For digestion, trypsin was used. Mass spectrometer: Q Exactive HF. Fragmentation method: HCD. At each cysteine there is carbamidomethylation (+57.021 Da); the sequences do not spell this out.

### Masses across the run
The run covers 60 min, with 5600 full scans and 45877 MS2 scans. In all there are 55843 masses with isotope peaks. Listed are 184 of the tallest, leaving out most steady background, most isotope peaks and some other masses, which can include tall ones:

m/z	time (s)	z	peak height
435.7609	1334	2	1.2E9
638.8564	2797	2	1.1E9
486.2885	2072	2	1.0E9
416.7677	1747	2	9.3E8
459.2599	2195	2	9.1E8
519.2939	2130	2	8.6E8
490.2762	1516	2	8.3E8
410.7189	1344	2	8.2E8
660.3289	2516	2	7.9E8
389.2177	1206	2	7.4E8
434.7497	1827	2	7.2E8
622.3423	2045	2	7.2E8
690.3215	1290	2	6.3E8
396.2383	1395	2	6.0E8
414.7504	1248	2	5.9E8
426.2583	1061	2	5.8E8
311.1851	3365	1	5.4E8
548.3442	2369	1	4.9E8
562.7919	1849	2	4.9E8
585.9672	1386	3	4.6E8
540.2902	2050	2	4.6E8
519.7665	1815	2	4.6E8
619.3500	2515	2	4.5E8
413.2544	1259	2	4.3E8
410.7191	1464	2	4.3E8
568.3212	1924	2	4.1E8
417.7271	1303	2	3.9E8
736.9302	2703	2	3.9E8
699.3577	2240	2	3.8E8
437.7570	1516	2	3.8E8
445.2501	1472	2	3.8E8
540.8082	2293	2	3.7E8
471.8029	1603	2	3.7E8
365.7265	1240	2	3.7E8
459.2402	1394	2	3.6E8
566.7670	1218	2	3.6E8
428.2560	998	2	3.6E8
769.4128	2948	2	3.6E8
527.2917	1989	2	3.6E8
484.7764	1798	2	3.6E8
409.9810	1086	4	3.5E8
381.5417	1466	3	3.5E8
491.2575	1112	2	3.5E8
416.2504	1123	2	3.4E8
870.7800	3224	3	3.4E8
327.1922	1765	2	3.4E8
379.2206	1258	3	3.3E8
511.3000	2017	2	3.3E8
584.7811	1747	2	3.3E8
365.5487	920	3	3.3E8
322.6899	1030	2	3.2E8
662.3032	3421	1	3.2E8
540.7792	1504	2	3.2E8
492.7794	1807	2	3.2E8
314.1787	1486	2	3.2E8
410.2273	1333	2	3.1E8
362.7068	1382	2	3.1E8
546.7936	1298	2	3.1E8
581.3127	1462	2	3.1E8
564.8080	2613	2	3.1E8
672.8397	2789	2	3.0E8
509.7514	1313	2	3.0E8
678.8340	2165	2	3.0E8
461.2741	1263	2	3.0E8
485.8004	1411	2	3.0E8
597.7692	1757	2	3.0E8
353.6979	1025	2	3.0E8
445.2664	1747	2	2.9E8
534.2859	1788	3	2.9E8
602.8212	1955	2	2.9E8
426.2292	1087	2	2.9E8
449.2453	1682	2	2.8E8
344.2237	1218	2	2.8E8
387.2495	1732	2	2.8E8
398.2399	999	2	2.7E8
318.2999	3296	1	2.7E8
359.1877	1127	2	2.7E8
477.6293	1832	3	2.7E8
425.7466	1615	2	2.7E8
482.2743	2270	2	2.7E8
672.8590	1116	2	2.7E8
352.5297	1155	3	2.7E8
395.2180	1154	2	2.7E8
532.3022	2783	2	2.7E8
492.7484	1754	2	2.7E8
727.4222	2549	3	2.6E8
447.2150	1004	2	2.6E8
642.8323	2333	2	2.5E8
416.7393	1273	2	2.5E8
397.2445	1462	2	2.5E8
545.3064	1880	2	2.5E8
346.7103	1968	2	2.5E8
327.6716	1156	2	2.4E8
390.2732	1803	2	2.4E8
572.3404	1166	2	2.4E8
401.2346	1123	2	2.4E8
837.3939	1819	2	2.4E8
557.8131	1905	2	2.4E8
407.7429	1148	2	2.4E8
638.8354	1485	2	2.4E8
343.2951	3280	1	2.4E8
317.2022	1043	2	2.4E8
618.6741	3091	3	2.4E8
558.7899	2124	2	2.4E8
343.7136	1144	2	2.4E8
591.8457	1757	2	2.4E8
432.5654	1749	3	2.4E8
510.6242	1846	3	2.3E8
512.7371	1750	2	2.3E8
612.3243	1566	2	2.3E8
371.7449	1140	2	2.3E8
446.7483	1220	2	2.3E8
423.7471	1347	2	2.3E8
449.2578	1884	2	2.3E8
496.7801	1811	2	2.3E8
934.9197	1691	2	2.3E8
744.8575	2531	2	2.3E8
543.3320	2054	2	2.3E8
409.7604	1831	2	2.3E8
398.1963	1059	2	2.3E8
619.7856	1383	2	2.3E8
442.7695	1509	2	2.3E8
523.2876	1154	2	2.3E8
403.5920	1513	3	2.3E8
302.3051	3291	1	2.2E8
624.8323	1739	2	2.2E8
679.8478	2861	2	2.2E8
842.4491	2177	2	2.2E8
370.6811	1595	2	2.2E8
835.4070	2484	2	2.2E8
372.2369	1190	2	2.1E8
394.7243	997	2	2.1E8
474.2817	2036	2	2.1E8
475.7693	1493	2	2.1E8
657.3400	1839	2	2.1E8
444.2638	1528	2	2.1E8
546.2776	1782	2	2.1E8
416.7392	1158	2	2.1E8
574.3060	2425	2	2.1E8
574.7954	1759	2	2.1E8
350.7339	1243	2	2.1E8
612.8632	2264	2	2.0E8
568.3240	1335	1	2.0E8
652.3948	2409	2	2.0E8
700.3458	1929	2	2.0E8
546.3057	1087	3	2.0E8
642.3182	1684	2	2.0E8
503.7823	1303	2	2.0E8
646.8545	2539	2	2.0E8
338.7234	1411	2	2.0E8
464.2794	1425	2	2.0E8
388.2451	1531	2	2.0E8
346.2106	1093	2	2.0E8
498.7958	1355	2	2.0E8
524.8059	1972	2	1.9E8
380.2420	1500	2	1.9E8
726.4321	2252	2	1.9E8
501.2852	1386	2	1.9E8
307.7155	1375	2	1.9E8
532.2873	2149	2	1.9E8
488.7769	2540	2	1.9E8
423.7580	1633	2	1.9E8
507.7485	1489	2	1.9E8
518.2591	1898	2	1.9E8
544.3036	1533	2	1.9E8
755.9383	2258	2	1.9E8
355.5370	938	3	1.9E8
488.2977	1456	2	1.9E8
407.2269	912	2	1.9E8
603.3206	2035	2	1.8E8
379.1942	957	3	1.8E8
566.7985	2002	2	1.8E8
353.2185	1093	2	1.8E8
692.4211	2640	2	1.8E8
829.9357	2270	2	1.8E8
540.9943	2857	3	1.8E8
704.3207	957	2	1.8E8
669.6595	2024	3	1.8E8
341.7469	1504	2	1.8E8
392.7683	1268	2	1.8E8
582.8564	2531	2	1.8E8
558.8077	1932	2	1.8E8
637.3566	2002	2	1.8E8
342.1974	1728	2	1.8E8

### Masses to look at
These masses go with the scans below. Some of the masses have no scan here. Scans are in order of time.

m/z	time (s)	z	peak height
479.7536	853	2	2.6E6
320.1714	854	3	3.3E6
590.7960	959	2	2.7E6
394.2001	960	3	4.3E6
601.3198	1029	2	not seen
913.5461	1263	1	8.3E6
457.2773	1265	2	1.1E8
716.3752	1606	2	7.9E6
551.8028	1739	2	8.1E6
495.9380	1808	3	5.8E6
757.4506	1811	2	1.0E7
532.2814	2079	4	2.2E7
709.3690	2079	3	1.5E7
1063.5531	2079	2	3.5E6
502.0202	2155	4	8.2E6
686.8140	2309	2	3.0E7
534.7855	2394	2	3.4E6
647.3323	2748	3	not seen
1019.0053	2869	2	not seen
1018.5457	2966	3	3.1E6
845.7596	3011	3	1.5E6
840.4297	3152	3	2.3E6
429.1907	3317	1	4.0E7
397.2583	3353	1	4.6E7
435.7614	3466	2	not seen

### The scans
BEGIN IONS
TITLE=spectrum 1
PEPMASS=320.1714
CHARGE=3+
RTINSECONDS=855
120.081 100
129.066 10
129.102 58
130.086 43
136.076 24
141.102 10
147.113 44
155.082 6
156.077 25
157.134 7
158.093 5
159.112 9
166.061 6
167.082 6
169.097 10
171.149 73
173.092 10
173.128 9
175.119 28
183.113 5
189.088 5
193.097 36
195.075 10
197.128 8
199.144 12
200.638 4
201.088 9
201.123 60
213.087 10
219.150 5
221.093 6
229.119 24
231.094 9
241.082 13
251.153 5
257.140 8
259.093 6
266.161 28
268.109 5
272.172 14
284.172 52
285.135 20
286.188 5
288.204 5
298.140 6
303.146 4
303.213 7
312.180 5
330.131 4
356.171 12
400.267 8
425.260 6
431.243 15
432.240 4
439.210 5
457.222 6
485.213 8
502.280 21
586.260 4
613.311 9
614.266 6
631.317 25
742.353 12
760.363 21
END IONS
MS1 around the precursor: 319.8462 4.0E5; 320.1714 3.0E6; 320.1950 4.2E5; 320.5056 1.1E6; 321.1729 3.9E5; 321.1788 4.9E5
Fragment matches:
mz,ion
120.081,immonium F
171.149,a2
201.123,internal-VE-CO
129.102,y1-H2O
284.172,y2
147.113,y1
130.086,y1-NH3
266.161,y2-H2O
631.317,y5
229.119,internal-VE
760.363,y6
502.280,y4
285.135,internal-FH
431.243,y3
241.082,internal-EE-H2O
742.353,y6-H2O
356.171,internal-AFH
199.144,b2
173.092,internal-EA-CO
613.311,y5-H2O
201.088,internal-EA
257.140,internal-FH-CO
485.213,internal-EAFH
457.222,b4
259.093,internal-EE
439.210,b4-H2O
330.131,internal-EEA
Likeliest peptide: VVEEAFHK (99%)

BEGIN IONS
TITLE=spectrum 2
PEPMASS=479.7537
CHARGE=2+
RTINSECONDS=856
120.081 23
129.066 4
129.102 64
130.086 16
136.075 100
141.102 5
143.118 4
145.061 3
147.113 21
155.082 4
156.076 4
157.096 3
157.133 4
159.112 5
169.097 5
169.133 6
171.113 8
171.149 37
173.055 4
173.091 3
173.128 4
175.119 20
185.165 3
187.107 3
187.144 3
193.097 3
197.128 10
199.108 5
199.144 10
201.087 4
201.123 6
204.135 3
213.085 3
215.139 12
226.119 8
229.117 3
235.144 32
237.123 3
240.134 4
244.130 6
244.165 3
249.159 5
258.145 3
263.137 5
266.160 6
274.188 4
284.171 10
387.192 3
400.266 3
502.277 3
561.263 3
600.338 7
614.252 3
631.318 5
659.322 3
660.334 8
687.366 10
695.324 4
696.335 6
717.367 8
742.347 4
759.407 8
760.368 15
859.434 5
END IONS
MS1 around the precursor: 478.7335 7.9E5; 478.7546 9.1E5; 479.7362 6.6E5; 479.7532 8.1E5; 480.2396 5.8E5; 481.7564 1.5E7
Same neutral mass as scan 1, at another charge and at about the same time. Shared peaks include that scan's b2, y1, y2, y4, y5 and y6.
Fragment matches:
mz,ion
129.102,y1-H2O
171.149,a2
120.081,immonium F
147.113,y1
130.086,y1-NH3
760.368,y6
284.171,y2
199.144,b2
266.160,y2-H2O
859.434,y7
631.318,y5
742.347,y6-H2O
502.277,y4
Likeliest peptide: VVEEAFHK (99%)

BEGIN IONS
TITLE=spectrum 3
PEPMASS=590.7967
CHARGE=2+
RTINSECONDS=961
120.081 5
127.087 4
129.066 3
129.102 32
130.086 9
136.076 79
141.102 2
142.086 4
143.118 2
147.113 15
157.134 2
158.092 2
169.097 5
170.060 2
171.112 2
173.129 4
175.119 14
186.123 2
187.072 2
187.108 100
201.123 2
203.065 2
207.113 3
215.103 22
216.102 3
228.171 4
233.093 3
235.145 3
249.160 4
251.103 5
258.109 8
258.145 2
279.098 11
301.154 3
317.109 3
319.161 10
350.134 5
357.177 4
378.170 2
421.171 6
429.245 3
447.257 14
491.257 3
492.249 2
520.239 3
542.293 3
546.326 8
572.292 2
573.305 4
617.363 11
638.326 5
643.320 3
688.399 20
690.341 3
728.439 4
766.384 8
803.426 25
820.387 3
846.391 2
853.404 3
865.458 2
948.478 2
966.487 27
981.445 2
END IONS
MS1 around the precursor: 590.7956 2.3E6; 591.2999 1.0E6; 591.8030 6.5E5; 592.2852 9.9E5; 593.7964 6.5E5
Fragment matches:
mz,ion
187.108,a2
136.076,immonium Y
129.102,y1-H2O
966.487,y9
803.426,y8
215.103,b2
688.399,y7
147.113,y1
447.257,y4
617.363,y6
279.098,internal-YD
319.161,y3
130.086,y1-NH3
546.326,y5
258.109,internal-DAA
421.171,internal-YDAA
251.103,internal-YD-CO
350.134,internal-YDA
357.177,internal-DAAV
228.171,internal-VK
429.245,y4-H2O
301.154,y3-H2O
187.072,internal-DA
948.478,y9-H2O
186.123,internal-KG
143.118,internal-AV-CO
171.112,internal-AV
378.170,b3
Likeliest peptide: DVYDAAVKGDK (99%)

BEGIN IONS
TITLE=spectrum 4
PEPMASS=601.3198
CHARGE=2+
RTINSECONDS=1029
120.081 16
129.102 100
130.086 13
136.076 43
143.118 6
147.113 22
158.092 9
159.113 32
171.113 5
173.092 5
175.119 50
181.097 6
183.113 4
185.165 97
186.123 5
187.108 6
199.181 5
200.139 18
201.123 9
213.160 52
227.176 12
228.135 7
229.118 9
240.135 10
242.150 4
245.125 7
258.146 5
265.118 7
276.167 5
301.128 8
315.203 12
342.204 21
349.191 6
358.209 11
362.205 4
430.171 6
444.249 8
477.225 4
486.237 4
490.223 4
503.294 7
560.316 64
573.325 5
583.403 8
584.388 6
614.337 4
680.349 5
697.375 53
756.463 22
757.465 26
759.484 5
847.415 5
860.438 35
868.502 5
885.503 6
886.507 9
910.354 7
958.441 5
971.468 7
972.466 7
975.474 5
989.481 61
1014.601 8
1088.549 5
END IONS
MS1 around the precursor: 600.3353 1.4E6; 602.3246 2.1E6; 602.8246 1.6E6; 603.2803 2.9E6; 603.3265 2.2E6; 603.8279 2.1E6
Fragment matches:
mz,ion
185.165,a2
560.316,y5
989.481,y8
697.375,y6
213.160,b2
175.119,y1
136.076,immonium Y
860.438,y7
342.204,b3
200.139,internal-NL-CO
201.123,internal-VE-CO
158.092,y1-NH3
229.118,internal-VE
301.128,internal-YH
503.294,y4
228.135,internal-NL
972.466,y8-H2O 13C
971.468,y8-H2O
430.171,internal-EYH
349.191,y6(2+)
1088.549,y9
276.167,y2
680.349,y6-NH3
486.237,y8-H2O(2+)
Likeliest peptide: LVEYHGNLTR (99%)

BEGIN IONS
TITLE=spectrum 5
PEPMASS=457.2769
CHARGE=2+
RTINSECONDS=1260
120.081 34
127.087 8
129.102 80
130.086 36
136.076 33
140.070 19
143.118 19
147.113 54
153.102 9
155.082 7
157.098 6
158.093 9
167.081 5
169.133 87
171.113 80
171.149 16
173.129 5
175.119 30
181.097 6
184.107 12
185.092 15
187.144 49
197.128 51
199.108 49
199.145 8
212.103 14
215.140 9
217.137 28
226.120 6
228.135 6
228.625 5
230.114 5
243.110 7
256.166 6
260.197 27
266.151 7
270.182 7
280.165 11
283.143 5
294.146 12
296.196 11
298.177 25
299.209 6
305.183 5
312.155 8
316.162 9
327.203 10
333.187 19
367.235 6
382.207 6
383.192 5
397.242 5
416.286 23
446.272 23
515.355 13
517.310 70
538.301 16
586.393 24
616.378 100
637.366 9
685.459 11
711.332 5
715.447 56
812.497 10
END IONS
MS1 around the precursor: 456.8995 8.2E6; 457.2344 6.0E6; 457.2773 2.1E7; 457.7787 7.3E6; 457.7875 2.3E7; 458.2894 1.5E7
Fragment matches:
mz,ion
616.378,y6
171.113,a2
517.310,y5
715.447,y7
199.108,b2
175.119,y1
298.177,b3
446.272,y4
333.187,y3
296.196,internal-PVV
280.165,b3-H2O
812.497,y8
316.162,y3-NH3
158.093,y1-NH3
270.182,a3
181.097,b2-H2O
367.235,internal-PVVA
397.242,b4
Likeliest peptide: TPVVALGTR (99%)

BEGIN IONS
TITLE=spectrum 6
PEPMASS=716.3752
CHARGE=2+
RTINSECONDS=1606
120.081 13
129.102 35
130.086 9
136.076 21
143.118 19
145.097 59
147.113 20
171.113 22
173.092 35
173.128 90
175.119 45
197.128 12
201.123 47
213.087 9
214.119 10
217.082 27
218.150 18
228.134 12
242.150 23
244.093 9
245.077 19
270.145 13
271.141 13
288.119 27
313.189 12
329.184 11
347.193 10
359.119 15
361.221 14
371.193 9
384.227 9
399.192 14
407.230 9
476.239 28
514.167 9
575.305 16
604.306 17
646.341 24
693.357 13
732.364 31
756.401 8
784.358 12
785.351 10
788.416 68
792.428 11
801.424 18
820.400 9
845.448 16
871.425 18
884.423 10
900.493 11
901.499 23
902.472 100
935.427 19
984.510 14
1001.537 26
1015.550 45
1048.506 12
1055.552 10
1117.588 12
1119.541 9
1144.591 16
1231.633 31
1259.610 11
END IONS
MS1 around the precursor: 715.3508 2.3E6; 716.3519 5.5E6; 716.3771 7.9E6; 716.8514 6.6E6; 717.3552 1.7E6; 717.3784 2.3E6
Fragment matches:
mz,ion
902.472,y8
173.128,a2
201.123,b2
1015.550,y9
175.119,y1
1231.633,y11
732.364,y6
476.239,y4
604.306,y5
1144.591,y10
845.448,y7
361.221,y3
399.192,b4-H2O
270.145,b3-H2O
Likeliest peptide: SLSELGLQQDSVR (99%)

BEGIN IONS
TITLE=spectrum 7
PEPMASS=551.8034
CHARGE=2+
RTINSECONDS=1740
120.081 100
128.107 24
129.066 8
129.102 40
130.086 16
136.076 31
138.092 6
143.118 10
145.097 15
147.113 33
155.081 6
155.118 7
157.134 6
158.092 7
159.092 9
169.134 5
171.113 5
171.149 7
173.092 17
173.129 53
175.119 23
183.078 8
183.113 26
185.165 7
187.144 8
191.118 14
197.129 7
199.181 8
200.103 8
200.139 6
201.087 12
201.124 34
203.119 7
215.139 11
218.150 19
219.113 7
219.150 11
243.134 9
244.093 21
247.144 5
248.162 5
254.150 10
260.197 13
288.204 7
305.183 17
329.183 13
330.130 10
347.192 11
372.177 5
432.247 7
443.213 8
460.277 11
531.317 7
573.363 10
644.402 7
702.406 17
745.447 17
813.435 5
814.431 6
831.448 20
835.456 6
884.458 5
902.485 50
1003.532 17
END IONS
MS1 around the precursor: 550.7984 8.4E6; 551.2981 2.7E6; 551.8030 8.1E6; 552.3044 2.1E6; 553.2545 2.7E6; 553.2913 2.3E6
Fragment matches:
mz,ion
173.129,a2
902.485,y8
129.102,y1-H2O
201.124,b2
147.113,y1
183.113,b2-H2O
831.448,y7
218.150,y2
1003.532,y9
702.406,y6
130.086,y1-NH3
329.183,y3-H2O
460.277,y4
347.192,y3
330.130,internal-AEE
573.363,y5
254.150,b3-H2O
443.213,internal-AEEL
200.139,y2-H2O
372.177,internal-EEL
813.435,y7-H2O
Likeliest peptide: VTAEELLEAK (99%)

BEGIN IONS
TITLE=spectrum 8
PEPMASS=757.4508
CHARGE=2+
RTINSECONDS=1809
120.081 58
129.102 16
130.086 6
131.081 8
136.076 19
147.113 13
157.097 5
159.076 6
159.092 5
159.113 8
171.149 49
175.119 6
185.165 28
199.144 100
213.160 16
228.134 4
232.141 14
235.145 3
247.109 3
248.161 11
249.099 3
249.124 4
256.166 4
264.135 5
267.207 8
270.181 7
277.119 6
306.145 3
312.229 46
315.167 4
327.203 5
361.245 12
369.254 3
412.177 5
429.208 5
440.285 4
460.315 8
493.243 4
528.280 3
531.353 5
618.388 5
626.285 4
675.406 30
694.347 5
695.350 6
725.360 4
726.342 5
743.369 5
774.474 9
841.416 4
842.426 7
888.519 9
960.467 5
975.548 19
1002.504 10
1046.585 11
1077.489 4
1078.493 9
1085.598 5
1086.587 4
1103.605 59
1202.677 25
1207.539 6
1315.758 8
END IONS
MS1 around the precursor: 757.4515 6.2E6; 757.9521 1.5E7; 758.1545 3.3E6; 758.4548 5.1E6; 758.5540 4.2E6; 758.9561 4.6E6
Fragment matches:
mz,ion
199.144,b2
1103.605,y12
171.149,a2
312.229,b3
675.406,y7
185.165,internal-VI-CO
1202.677,y13
975.548,y10
129.102,y1-H2O
213.160,internal-VI
147.113,y1
361.245,y3
1046.585,y11
248.161,y2
774.474,y8
888.519,y9
1315.758,y14
460.315,y4
131.081,internal-AS-CO
270.181,internal-IVG
159.076,internal-AS
130.086,y1-NH3
618.388,y6
531.353,y5
157.097,internal-VG
1085.598,y12-H2O
315.167,internal-VGAS
228.134,internal-VGA
1086.587,y12-NH3
Likeliest peptide: VVIVGASNVGSAVLTK (99%)

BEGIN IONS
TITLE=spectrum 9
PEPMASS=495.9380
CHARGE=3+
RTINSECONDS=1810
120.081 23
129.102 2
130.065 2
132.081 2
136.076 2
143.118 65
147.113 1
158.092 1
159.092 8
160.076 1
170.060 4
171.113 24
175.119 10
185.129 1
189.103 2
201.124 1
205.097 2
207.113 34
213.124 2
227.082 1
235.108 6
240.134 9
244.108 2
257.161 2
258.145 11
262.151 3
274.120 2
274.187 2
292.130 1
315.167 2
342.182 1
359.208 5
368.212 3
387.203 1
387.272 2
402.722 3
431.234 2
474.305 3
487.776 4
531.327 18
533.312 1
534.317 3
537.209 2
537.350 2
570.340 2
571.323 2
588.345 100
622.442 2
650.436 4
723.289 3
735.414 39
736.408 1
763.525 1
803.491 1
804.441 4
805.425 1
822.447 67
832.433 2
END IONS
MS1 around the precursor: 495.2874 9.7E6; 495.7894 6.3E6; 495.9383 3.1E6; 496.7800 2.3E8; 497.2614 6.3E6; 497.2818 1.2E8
Fragment matches:
mz,ion
175.119,y1
159.092,immonium W
650.436,b6
723.289,y5
262.151,y2
537.209,y4
622.442,a6
537.350,b5
763.525,b7
158.092,y1-NH3
Likeliest peptide: VLRPAIIWCDSR (90%)

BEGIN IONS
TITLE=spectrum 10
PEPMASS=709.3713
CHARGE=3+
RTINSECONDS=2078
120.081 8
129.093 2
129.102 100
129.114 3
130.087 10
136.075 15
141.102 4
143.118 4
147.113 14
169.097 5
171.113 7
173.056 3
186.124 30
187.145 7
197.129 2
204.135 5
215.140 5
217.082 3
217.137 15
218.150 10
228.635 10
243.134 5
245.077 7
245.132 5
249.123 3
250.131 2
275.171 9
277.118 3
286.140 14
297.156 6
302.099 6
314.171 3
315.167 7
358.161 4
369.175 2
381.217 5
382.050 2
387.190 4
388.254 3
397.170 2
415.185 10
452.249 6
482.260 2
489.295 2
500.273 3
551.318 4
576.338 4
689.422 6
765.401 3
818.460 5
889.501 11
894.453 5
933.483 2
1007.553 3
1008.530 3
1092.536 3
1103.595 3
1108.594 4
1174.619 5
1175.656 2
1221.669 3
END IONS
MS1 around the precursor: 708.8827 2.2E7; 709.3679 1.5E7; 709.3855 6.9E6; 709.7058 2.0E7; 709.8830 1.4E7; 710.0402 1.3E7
Fragment matches:
mz,ion
129.102,y1-H2O
186.124,b2
136.075,immonium Y
147.113,y1
218.150,y2
130.087,y1-NH3
120.081,immonium F
315.167,b3
297.156,b3-H2O
452.249,y4
381.217,y3
169.097,b2-NH3
894.453,y8
551.318,y5
1108.594,y10
358.161,internal-LED
1007.553,y9
314.171,internal-DVV
765.401,y7
1221.669,y11
Likeliest peptide: GKEFEEGKLTLEDVVAYAK (99%)

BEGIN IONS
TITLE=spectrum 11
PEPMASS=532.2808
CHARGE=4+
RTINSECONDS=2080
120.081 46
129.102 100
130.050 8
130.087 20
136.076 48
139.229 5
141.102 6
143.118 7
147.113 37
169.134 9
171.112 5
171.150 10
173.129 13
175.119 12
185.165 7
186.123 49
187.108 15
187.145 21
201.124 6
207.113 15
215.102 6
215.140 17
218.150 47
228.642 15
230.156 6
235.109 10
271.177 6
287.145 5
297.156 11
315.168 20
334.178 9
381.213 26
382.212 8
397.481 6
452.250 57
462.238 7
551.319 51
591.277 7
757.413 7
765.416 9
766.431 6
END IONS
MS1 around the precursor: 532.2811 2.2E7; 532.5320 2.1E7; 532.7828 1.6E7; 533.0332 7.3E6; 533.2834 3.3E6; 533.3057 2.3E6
Same neutral mass as scan 10, in a different charge state and at about the same time. The peaks in common include that scan's b2, b3, y1, y2, y3, y4, y5 and y7.
Fragment matches:
mz,ion
129.102,y1-H2O
452.250,y4
551.319,y5
186.123,b2
136.076,immonium Y
218.150,y2
120.081,immonium F
147.113,y1
381.213,y3
187.145,internal-LT-CO
130.087,y1-NH3
315.168,b3
215.140,internal-LT
207.113,internal-AY-CO
187.108,internal-DV-CO
297.156,b3-H2O
235.109,internal-AY
765.416,y7
334.178,internal-VAY
591.277,b5
143.118,internal-VA-CO
462.238,b4
215.102,internal-DV
201.124,y2-NH3
171.112,internal-VA
Likeliest peptide: GKEFEEGKLTLEDVVAYAK (99%)

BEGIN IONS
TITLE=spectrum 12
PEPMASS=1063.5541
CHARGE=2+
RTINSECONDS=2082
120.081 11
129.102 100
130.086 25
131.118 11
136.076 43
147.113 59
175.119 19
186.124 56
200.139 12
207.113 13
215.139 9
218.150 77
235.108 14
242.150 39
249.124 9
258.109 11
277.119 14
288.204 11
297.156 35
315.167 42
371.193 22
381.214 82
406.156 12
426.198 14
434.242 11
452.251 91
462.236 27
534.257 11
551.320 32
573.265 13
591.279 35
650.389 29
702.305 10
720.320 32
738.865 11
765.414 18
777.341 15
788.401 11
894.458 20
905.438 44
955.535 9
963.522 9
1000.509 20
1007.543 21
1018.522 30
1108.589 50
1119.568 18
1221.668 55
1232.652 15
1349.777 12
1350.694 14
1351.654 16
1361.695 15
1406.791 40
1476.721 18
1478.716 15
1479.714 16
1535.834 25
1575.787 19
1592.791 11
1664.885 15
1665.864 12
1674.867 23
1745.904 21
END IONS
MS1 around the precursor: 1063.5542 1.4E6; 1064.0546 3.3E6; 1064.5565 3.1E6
The same neutral mass as scan 11, in a different charge state and at about the same time. Shared peaks include scan 11's b4, b5, y1, y2, y3, y4, y5 and y7.
Fragment matches:
mz,ion
129.102,y1-H2O
452.251,y4
381.214,y3
218.150,y2
147.113,y1
186.124,b2
1221.668,y11
1108.589,y10
905.438,b8
136.076,immonium Y
315.167,b3
1406.791,y13
297.156,b3-H2O
591.279,b5
551.320,y5
720.320,b6
1018.522,b9
650.389,y6
462.236,b4
130.086,y1-NH3
1535.834,y14
1674.867,b15
1007.543,y9
1745.904,b16
1000.509,b9-H2O
894.458,y8
1575.787,b14
1119.568,b10
1476.721,b13
765.414,y7
1361.695,b12
777.341,b7
1232.652,b11
1664.885,y15
235.108,internal-AY
277.119,internal-EF
573.265,b5-H2O
207.113,internal-AY-CO
200.139,y2-H2O
1349.777,y12
120.081,immonium F
434.242,y4-H2O
788.401,b14(2+)
534.257,internal-KEFE
738.865,b13(2+)
702.305,b6-H2O
249.124,internal-EF-CO
215.139,internal-LT
Likeliest peptide: GKEFEEGKLTLEDVVAYAK (99%)

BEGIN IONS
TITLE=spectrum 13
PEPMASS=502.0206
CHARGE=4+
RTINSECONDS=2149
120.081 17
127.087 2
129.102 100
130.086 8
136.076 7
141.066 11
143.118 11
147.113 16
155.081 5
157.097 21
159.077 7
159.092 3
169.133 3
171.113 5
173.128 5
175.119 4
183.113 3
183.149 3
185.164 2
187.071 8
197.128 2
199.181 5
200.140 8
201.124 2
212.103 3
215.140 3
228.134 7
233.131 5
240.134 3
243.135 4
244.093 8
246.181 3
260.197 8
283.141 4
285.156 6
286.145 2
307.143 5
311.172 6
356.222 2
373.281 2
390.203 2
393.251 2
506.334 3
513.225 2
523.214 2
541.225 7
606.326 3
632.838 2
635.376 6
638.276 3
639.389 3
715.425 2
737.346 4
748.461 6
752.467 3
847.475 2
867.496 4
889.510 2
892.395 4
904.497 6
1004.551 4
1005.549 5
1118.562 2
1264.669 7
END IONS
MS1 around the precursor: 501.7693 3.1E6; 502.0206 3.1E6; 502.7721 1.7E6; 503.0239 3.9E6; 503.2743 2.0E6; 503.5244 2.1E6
Fragment matches:
mz,ion
129.102,a2
157.097,b2
147.113,y1
143.118,internal-VA-CO
200.140,a3
130.086,y1-NH3
187.071,internal-AD
244.093,internal-ADG
260.197,y2
159.077,internal-AD-CO
136.076,immonium Y
1264.669,y10
228.134,b3
285.156,internal-GLN
171.113,internal-VA
1005.549,y8 13C
867.496,y7
1004.551,y8
243.135,internal-EI
639.389,y5
215.140,internal-EI-CO
752.467,y6
632.838,y10(2+)
373.281,y3
Likeliest peptide: GVADGLNLPYHDIHEILK with an M+1 precursor (99%)

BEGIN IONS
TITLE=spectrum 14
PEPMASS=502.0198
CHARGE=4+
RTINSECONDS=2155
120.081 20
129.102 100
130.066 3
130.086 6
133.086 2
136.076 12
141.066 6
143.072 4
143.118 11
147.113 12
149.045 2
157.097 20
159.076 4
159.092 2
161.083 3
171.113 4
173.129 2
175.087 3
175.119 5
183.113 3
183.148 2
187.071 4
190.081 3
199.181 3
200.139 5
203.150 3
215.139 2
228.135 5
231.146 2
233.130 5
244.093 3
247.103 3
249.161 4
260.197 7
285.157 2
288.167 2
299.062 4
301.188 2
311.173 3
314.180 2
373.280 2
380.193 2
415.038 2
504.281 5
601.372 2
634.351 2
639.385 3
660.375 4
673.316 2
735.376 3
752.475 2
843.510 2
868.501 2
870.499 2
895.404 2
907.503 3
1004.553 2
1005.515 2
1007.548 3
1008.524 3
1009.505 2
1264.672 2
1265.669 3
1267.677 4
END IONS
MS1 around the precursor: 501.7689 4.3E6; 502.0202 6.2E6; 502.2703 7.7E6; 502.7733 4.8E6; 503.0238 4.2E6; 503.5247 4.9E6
Fragment matches:
mz,ion
129.102,a2
157.097,b2
136.076,immonium Y
147.113,y1
143.118,internal-VA-CO
260.197,y2
130.086,y1-NH3
200.139,a3
228.135,b3
187.071,internal-AD
171.113,internal-VA
159.076,internal-AD-CO
244.093,internal-ADG
1265.669,y10 13C
639.385,y5
285.157,internal-GLN
1264.672,y10
373.280,y3
1004.553,y8
380.193,internal-IHE
Likeliest peptide: GVADGLNLPYHDIHEILK with an M+1 precursor (99%)

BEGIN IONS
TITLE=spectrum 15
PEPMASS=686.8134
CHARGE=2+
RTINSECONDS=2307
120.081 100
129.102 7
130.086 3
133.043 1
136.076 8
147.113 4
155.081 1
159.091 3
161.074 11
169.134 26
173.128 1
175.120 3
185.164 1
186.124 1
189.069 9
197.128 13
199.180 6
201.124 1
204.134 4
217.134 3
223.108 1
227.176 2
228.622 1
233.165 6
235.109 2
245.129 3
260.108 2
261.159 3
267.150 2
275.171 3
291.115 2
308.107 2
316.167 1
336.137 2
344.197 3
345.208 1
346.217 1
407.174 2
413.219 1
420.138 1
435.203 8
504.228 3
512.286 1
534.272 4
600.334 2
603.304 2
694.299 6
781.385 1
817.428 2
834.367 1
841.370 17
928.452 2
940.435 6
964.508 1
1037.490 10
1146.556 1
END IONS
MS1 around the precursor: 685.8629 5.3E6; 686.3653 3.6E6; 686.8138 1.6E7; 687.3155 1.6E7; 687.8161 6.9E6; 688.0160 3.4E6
Fragment matches:
mz,ion
120.081,immonium F
169.134,internal-PV-CO
841.370,y7
197.128,internal-PV
161.074,a2
1037.490,y9
189.069,b2
435.203,y4
129.102,y1-H2O
694.299,y6
940.435,y8
204.134,y2
534.272,y5
147.113,y1
344.197,internal-FPV
245.129,internal-FP
217.134,internal-FP-CO
275.171,y3
504.228,internal-PVFC
130.086,y1-NH3
407.174,internal-VFC
336.137,b3
308.107,internal-FC
260.108,internal-CV
133.043,immonium C(cam)
186.124,y2-H2O
420.138,internal-CVC
Likeliest peptide: GMFPVFCVCAGK (99%)

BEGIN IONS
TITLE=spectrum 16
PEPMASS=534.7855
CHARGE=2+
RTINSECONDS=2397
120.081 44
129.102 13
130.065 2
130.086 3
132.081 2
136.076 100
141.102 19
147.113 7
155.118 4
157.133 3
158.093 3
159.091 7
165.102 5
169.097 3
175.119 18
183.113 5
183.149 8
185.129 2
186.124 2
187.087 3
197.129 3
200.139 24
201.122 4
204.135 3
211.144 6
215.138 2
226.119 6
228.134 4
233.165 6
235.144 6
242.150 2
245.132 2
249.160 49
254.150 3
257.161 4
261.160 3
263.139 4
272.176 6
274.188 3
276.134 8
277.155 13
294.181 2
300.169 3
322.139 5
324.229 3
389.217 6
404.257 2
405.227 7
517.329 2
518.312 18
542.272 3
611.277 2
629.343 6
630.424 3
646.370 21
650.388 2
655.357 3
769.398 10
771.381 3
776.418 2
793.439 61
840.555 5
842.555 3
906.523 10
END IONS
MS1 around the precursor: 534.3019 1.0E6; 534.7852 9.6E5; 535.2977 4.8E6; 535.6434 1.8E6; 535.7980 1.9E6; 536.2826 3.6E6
Fragment matches:
mz,ion
136.076,immonium Y
120.081,immonium F
175.119,y1
769.398,y6
159.091,immonium W
272.176,a2
542.272,y4
655.357,y5
158.093,y1-NH3
300.169,b2
Likeliest peptide: LWNLFYGR (65%); else another sequence or form (35%)

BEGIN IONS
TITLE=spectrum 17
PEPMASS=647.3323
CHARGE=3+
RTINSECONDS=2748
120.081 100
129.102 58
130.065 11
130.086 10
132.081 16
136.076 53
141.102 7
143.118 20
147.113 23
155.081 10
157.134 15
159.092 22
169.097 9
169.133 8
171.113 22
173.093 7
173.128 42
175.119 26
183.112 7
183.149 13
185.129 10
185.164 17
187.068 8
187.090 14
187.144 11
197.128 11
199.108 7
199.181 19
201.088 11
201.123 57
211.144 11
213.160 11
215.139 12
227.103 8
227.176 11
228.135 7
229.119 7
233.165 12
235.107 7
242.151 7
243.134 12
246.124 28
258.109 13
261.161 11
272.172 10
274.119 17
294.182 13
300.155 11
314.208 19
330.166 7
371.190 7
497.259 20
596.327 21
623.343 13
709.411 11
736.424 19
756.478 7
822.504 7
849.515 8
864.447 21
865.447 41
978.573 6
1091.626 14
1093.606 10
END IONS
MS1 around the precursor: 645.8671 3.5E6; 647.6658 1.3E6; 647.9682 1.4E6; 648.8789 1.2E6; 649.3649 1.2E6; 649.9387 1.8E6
Fragment matches:
mz,ion
120.081,immonium F
129.102,y1-H2O
246.124,a2
147.113,y1
159.092,immonium W
596.327,y10-H2O(2+)
736.424,y6
314.208,internal-SLI
274.119,b2
623.343,y5
294.182,y2
130.086,y1-NH3
849.515,y7
330.166,internal-LSE
Likeliest peptide: SWAEKECSLILSEIFK (90%)

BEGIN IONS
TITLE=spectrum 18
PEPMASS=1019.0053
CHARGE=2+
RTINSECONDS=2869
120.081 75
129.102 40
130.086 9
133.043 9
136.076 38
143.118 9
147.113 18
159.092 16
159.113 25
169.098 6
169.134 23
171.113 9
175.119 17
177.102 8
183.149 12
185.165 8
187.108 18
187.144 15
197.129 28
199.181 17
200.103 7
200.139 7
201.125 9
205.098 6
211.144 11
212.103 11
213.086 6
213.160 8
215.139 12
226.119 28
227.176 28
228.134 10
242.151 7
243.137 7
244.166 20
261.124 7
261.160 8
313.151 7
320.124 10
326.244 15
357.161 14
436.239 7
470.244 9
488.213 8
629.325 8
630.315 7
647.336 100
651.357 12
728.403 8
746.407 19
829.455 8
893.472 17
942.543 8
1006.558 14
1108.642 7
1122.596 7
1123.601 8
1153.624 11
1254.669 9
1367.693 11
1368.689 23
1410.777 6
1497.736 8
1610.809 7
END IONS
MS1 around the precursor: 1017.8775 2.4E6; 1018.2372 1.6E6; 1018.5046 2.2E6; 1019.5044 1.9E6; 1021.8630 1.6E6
Fragment matches:
mz,ion
647.336,y6
120.081,immonium F
129.102,y1-H2O
159.113,a2
746.407,y7
147.113,y1
187.108,b2
893.472,y8
1006.558,y9
1153.624,y10
320.124,internal-FDG
1254.669,y11
130.086,y1-NH3
629.325,y6-H2O
488.213,b5-H2O
313.151,internal-PNT
436.239,y4
630.315,y6-NH3
169.098,b2-H2O
Likeliest peptide: SVFDGFETFLFVPNTTSK with an M+1 precursor (99%)

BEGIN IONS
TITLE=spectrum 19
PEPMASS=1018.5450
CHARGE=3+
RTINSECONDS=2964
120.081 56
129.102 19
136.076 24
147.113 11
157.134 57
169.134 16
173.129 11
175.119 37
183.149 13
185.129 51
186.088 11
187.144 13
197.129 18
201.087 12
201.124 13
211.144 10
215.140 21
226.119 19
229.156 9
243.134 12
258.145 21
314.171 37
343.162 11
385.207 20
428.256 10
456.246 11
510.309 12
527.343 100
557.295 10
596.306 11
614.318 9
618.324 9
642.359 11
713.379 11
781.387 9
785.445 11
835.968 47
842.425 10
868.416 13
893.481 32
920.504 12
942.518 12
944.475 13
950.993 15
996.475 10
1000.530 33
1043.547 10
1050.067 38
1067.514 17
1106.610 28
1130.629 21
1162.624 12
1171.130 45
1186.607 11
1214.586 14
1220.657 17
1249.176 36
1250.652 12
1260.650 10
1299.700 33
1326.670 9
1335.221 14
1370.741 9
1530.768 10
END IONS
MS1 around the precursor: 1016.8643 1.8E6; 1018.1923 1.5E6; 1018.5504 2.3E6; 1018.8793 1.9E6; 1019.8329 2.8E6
Fragment matches:
mz,ion
527.343,y4
157.134,a2
120.081,immonium F
185.129,b2
835.968,y15(2+)
1171.130,y21(2+)
1050.067,y19(2+)
175.119,y1
314.171,b3
1249.176,y23(2+)
1000.530,y18(2+)
1299.700,y24(2+)
893.481,y16(2+)
1106.610,y20(2+)
258.145,internal-TGV
215.140,internal-LE-CO
385.207,b4
197.129,internal-PV
1220.657,y22(2+)
169.134,internal-PV-CO
950.993,y17(2+)
1335.221,y25(2+)
201.124,internal-LS
1162.624,y21-NH3(2+)
201.087,internal-EA
243.134,internal-LE
510.309,y4-NH3
1250.652,b13-H2O
456.246,b5
173.129,internal-LS-CO
785.445,y14(2+)
713.379,b8
596.306,b7-H2O
842.425,b9
557.295,b6
614.318,b7
1370.741,y26(2+)
Likeliest peptide: ALEAATGVEIVVDDTPEAIVLSAFDPVRR (99%)

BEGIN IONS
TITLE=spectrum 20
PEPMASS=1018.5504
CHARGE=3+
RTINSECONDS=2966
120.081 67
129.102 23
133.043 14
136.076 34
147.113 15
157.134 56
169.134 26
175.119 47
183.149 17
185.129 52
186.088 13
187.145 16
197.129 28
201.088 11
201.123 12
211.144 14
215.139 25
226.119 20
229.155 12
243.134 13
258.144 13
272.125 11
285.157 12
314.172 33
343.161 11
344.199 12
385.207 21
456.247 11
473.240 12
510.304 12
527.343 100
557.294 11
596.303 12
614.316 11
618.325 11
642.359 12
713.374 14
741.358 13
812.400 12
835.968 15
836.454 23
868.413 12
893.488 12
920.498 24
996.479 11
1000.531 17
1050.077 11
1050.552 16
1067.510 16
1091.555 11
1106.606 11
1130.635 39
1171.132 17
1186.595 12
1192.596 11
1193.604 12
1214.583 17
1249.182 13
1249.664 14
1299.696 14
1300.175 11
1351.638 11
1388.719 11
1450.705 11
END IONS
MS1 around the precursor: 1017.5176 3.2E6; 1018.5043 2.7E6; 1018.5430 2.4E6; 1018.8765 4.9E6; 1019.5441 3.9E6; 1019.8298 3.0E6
The same precursor as scan 19 and at about the same time. Shared peaks include scan 19's y15(2+), y16(2+), y18(2+), y19(2+), y20(2+), y21(2+), y23(2+) and y24(2+).
Fragment matches:
mz,ion
527.343,y4
120.081,immonium F
157.134,a2
185.129,b2
175.119,y1
314.172,b3
197.129,internal-PV
169.134,internal-PV-CO
215.139,internal-LE-CO
385.207,b4
1000.531,y18(2+)
1171.132,y21(2+)
835.968,y15(2+)
1299.696,y24(2+)
243.134,internal-LE
258.144,internal-TGV
1249.182,y23(2+)
893.488,y16(2+)
596.303,b7-H2O
201.123,internal-LS
614.316,b7
1106.606,y20(2+)
201.088,internal-EA
1050.077,y19(2+)
272.125,internal-EAA
456.247,b5
557.294,b6
Likeliest peptide: ALEAATGVEIVVDDTPEAIVLSAFDPVRR (90%)

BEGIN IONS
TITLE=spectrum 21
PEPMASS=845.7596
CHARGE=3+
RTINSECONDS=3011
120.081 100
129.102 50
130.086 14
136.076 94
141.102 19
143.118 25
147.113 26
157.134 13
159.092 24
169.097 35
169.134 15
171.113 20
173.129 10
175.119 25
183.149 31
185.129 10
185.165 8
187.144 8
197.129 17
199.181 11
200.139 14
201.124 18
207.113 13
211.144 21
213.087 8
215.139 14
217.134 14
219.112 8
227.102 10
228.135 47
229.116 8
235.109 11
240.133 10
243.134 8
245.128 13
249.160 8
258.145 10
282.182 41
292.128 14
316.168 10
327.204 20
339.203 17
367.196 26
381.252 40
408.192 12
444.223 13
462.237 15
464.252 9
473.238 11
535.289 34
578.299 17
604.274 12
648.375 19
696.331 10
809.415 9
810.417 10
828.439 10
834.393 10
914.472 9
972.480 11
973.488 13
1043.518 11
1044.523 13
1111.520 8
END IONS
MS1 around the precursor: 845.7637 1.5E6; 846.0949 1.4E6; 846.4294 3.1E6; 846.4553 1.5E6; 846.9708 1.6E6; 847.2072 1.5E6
Fragment matches:
mz,ion
120.081,immonium F
136.076,immonium Y
129.102,y1-H2O
228.135,b2
147.113,y1
327.204,b3
130.086,y1-NH3
200.139,a2
604.274,y4
473.238,internal-DPFI
834.393,y6
Likeliest peptide: VQVVAINDPFIDLNYMVYM[+15.9949]FK (70%); else VQVVAINDPFIDLNYM[+15.9949]VYMFK (20%)
The fragments leave the site open.

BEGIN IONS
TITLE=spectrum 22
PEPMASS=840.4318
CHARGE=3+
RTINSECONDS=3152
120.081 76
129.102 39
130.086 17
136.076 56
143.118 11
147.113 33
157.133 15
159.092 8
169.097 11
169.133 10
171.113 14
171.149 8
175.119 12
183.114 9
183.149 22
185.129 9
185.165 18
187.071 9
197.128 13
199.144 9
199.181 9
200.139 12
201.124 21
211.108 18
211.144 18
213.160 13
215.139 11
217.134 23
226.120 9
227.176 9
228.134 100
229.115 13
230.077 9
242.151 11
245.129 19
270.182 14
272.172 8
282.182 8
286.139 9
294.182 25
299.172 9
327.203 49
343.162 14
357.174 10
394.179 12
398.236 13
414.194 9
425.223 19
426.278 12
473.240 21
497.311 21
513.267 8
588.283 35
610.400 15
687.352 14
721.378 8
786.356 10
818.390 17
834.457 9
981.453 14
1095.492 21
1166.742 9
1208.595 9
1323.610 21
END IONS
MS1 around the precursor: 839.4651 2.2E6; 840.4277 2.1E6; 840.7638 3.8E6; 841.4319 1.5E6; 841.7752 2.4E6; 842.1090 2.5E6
Fragment matches:
mz,ion
228.134,b2
120.081,immonium F
136.076,immonium Y
327.203,b3
129.102,y1-H2O
588.283,y4
147.113,y1
294.182,y2
217.134,internal-PF-CO
1095.492,y8
473.240,internal-DPFI
497.311,b5
1323.610,y10
425.223,y3
245.129,internal-PF
211.108,b2-NH3
818.390,y6
130.086,y1-NH3
157.133,internal-AI-CO
610.400,b6
981.453,y7
343.162,internal-IND
687.352,y5
171.113,internal-VA
270.182,internal-VVA
426.278,b4
200.139,a2
394.179,internal-YMV
143.118,internal-VA-CO
185.129,internal-AI
199.144,internal-VV
1208.595,y9
299.172,internal-AIN
230.077,internal-ND
171.149,internal-VV-CO
Likeliest peptide: VQVVAINDPFIDLNYMVYMFK (99%)

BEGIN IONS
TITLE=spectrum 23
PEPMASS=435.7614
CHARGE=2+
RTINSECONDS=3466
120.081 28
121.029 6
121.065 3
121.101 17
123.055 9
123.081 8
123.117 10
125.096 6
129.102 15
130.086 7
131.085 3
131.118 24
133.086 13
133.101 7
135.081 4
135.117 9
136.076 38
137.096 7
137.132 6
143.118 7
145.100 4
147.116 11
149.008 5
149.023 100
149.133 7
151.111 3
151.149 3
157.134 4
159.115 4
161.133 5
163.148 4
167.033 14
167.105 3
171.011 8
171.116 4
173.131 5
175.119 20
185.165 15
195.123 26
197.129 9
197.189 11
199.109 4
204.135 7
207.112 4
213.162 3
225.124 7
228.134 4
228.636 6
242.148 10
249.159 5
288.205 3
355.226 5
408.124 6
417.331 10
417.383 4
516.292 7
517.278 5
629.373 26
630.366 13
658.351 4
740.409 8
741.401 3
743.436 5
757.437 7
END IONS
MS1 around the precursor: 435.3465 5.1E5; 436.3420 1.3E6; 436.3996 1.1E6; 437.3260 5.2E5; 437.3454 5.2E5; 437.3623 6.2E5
Fragment matches:
mz,ion
629.373,y5
175.119,y1
242.148,b2
740.409,y6-NH3
516.292,y4
225.124,b2-NH3
757.437,y6
288.205,y2
Likeliest peptide: LQLNNLR (90%)

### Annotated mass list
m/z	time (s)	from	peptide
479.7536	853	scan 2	VVEEAFHK
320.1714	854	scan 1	VVEEAFHK
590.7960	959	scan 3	DVYDAAVKGDK
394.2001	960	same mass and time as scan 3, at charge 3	DVYDAAVKGDK
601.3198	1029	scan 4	LVEYHGNLTR
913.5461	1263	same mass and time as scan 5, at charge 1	TPVVALGTR
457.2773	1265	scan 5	TPVVALGTR
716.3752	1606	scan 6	SLSELGLQQDSVR
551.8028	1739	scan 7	VTAEELLEAK
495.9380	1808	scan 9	VLRPAIIWCDSR
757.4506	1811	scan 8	VVIVGASNVGSAVLTK
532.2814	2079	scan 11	GKEFEEGKLTLEDVVAYAK
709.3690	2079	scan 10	GKEFEEGKLTLEDVVAYAK
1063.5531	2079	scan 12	GKEFEEGKLTLEDVVAYAK
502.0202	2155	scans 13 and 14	GVADGLNLPYHDIHEILK with an M+1 precursor
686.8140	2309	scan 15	GMFPVFCVCAGK
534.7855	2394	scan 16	LWNLFYGR (uncertain)
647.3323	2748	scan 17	SWAEKECSLILSEIFK
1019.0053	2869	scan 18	SVFDGFETFLFVPNTTSK with an M+1 precursor
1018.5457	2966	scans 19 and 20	ALEAATGVEIVVDDTPEAIVLSAFDPVRR
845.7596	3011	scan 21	VQVVAINDPFIDLNYMVYM[+15.9949]FK (site uncertain)
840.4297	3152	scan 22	VQVVAINDPFIDLNYMVYMFK
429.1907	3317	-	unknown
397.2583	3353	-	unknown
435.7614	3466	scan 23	LQLNNLR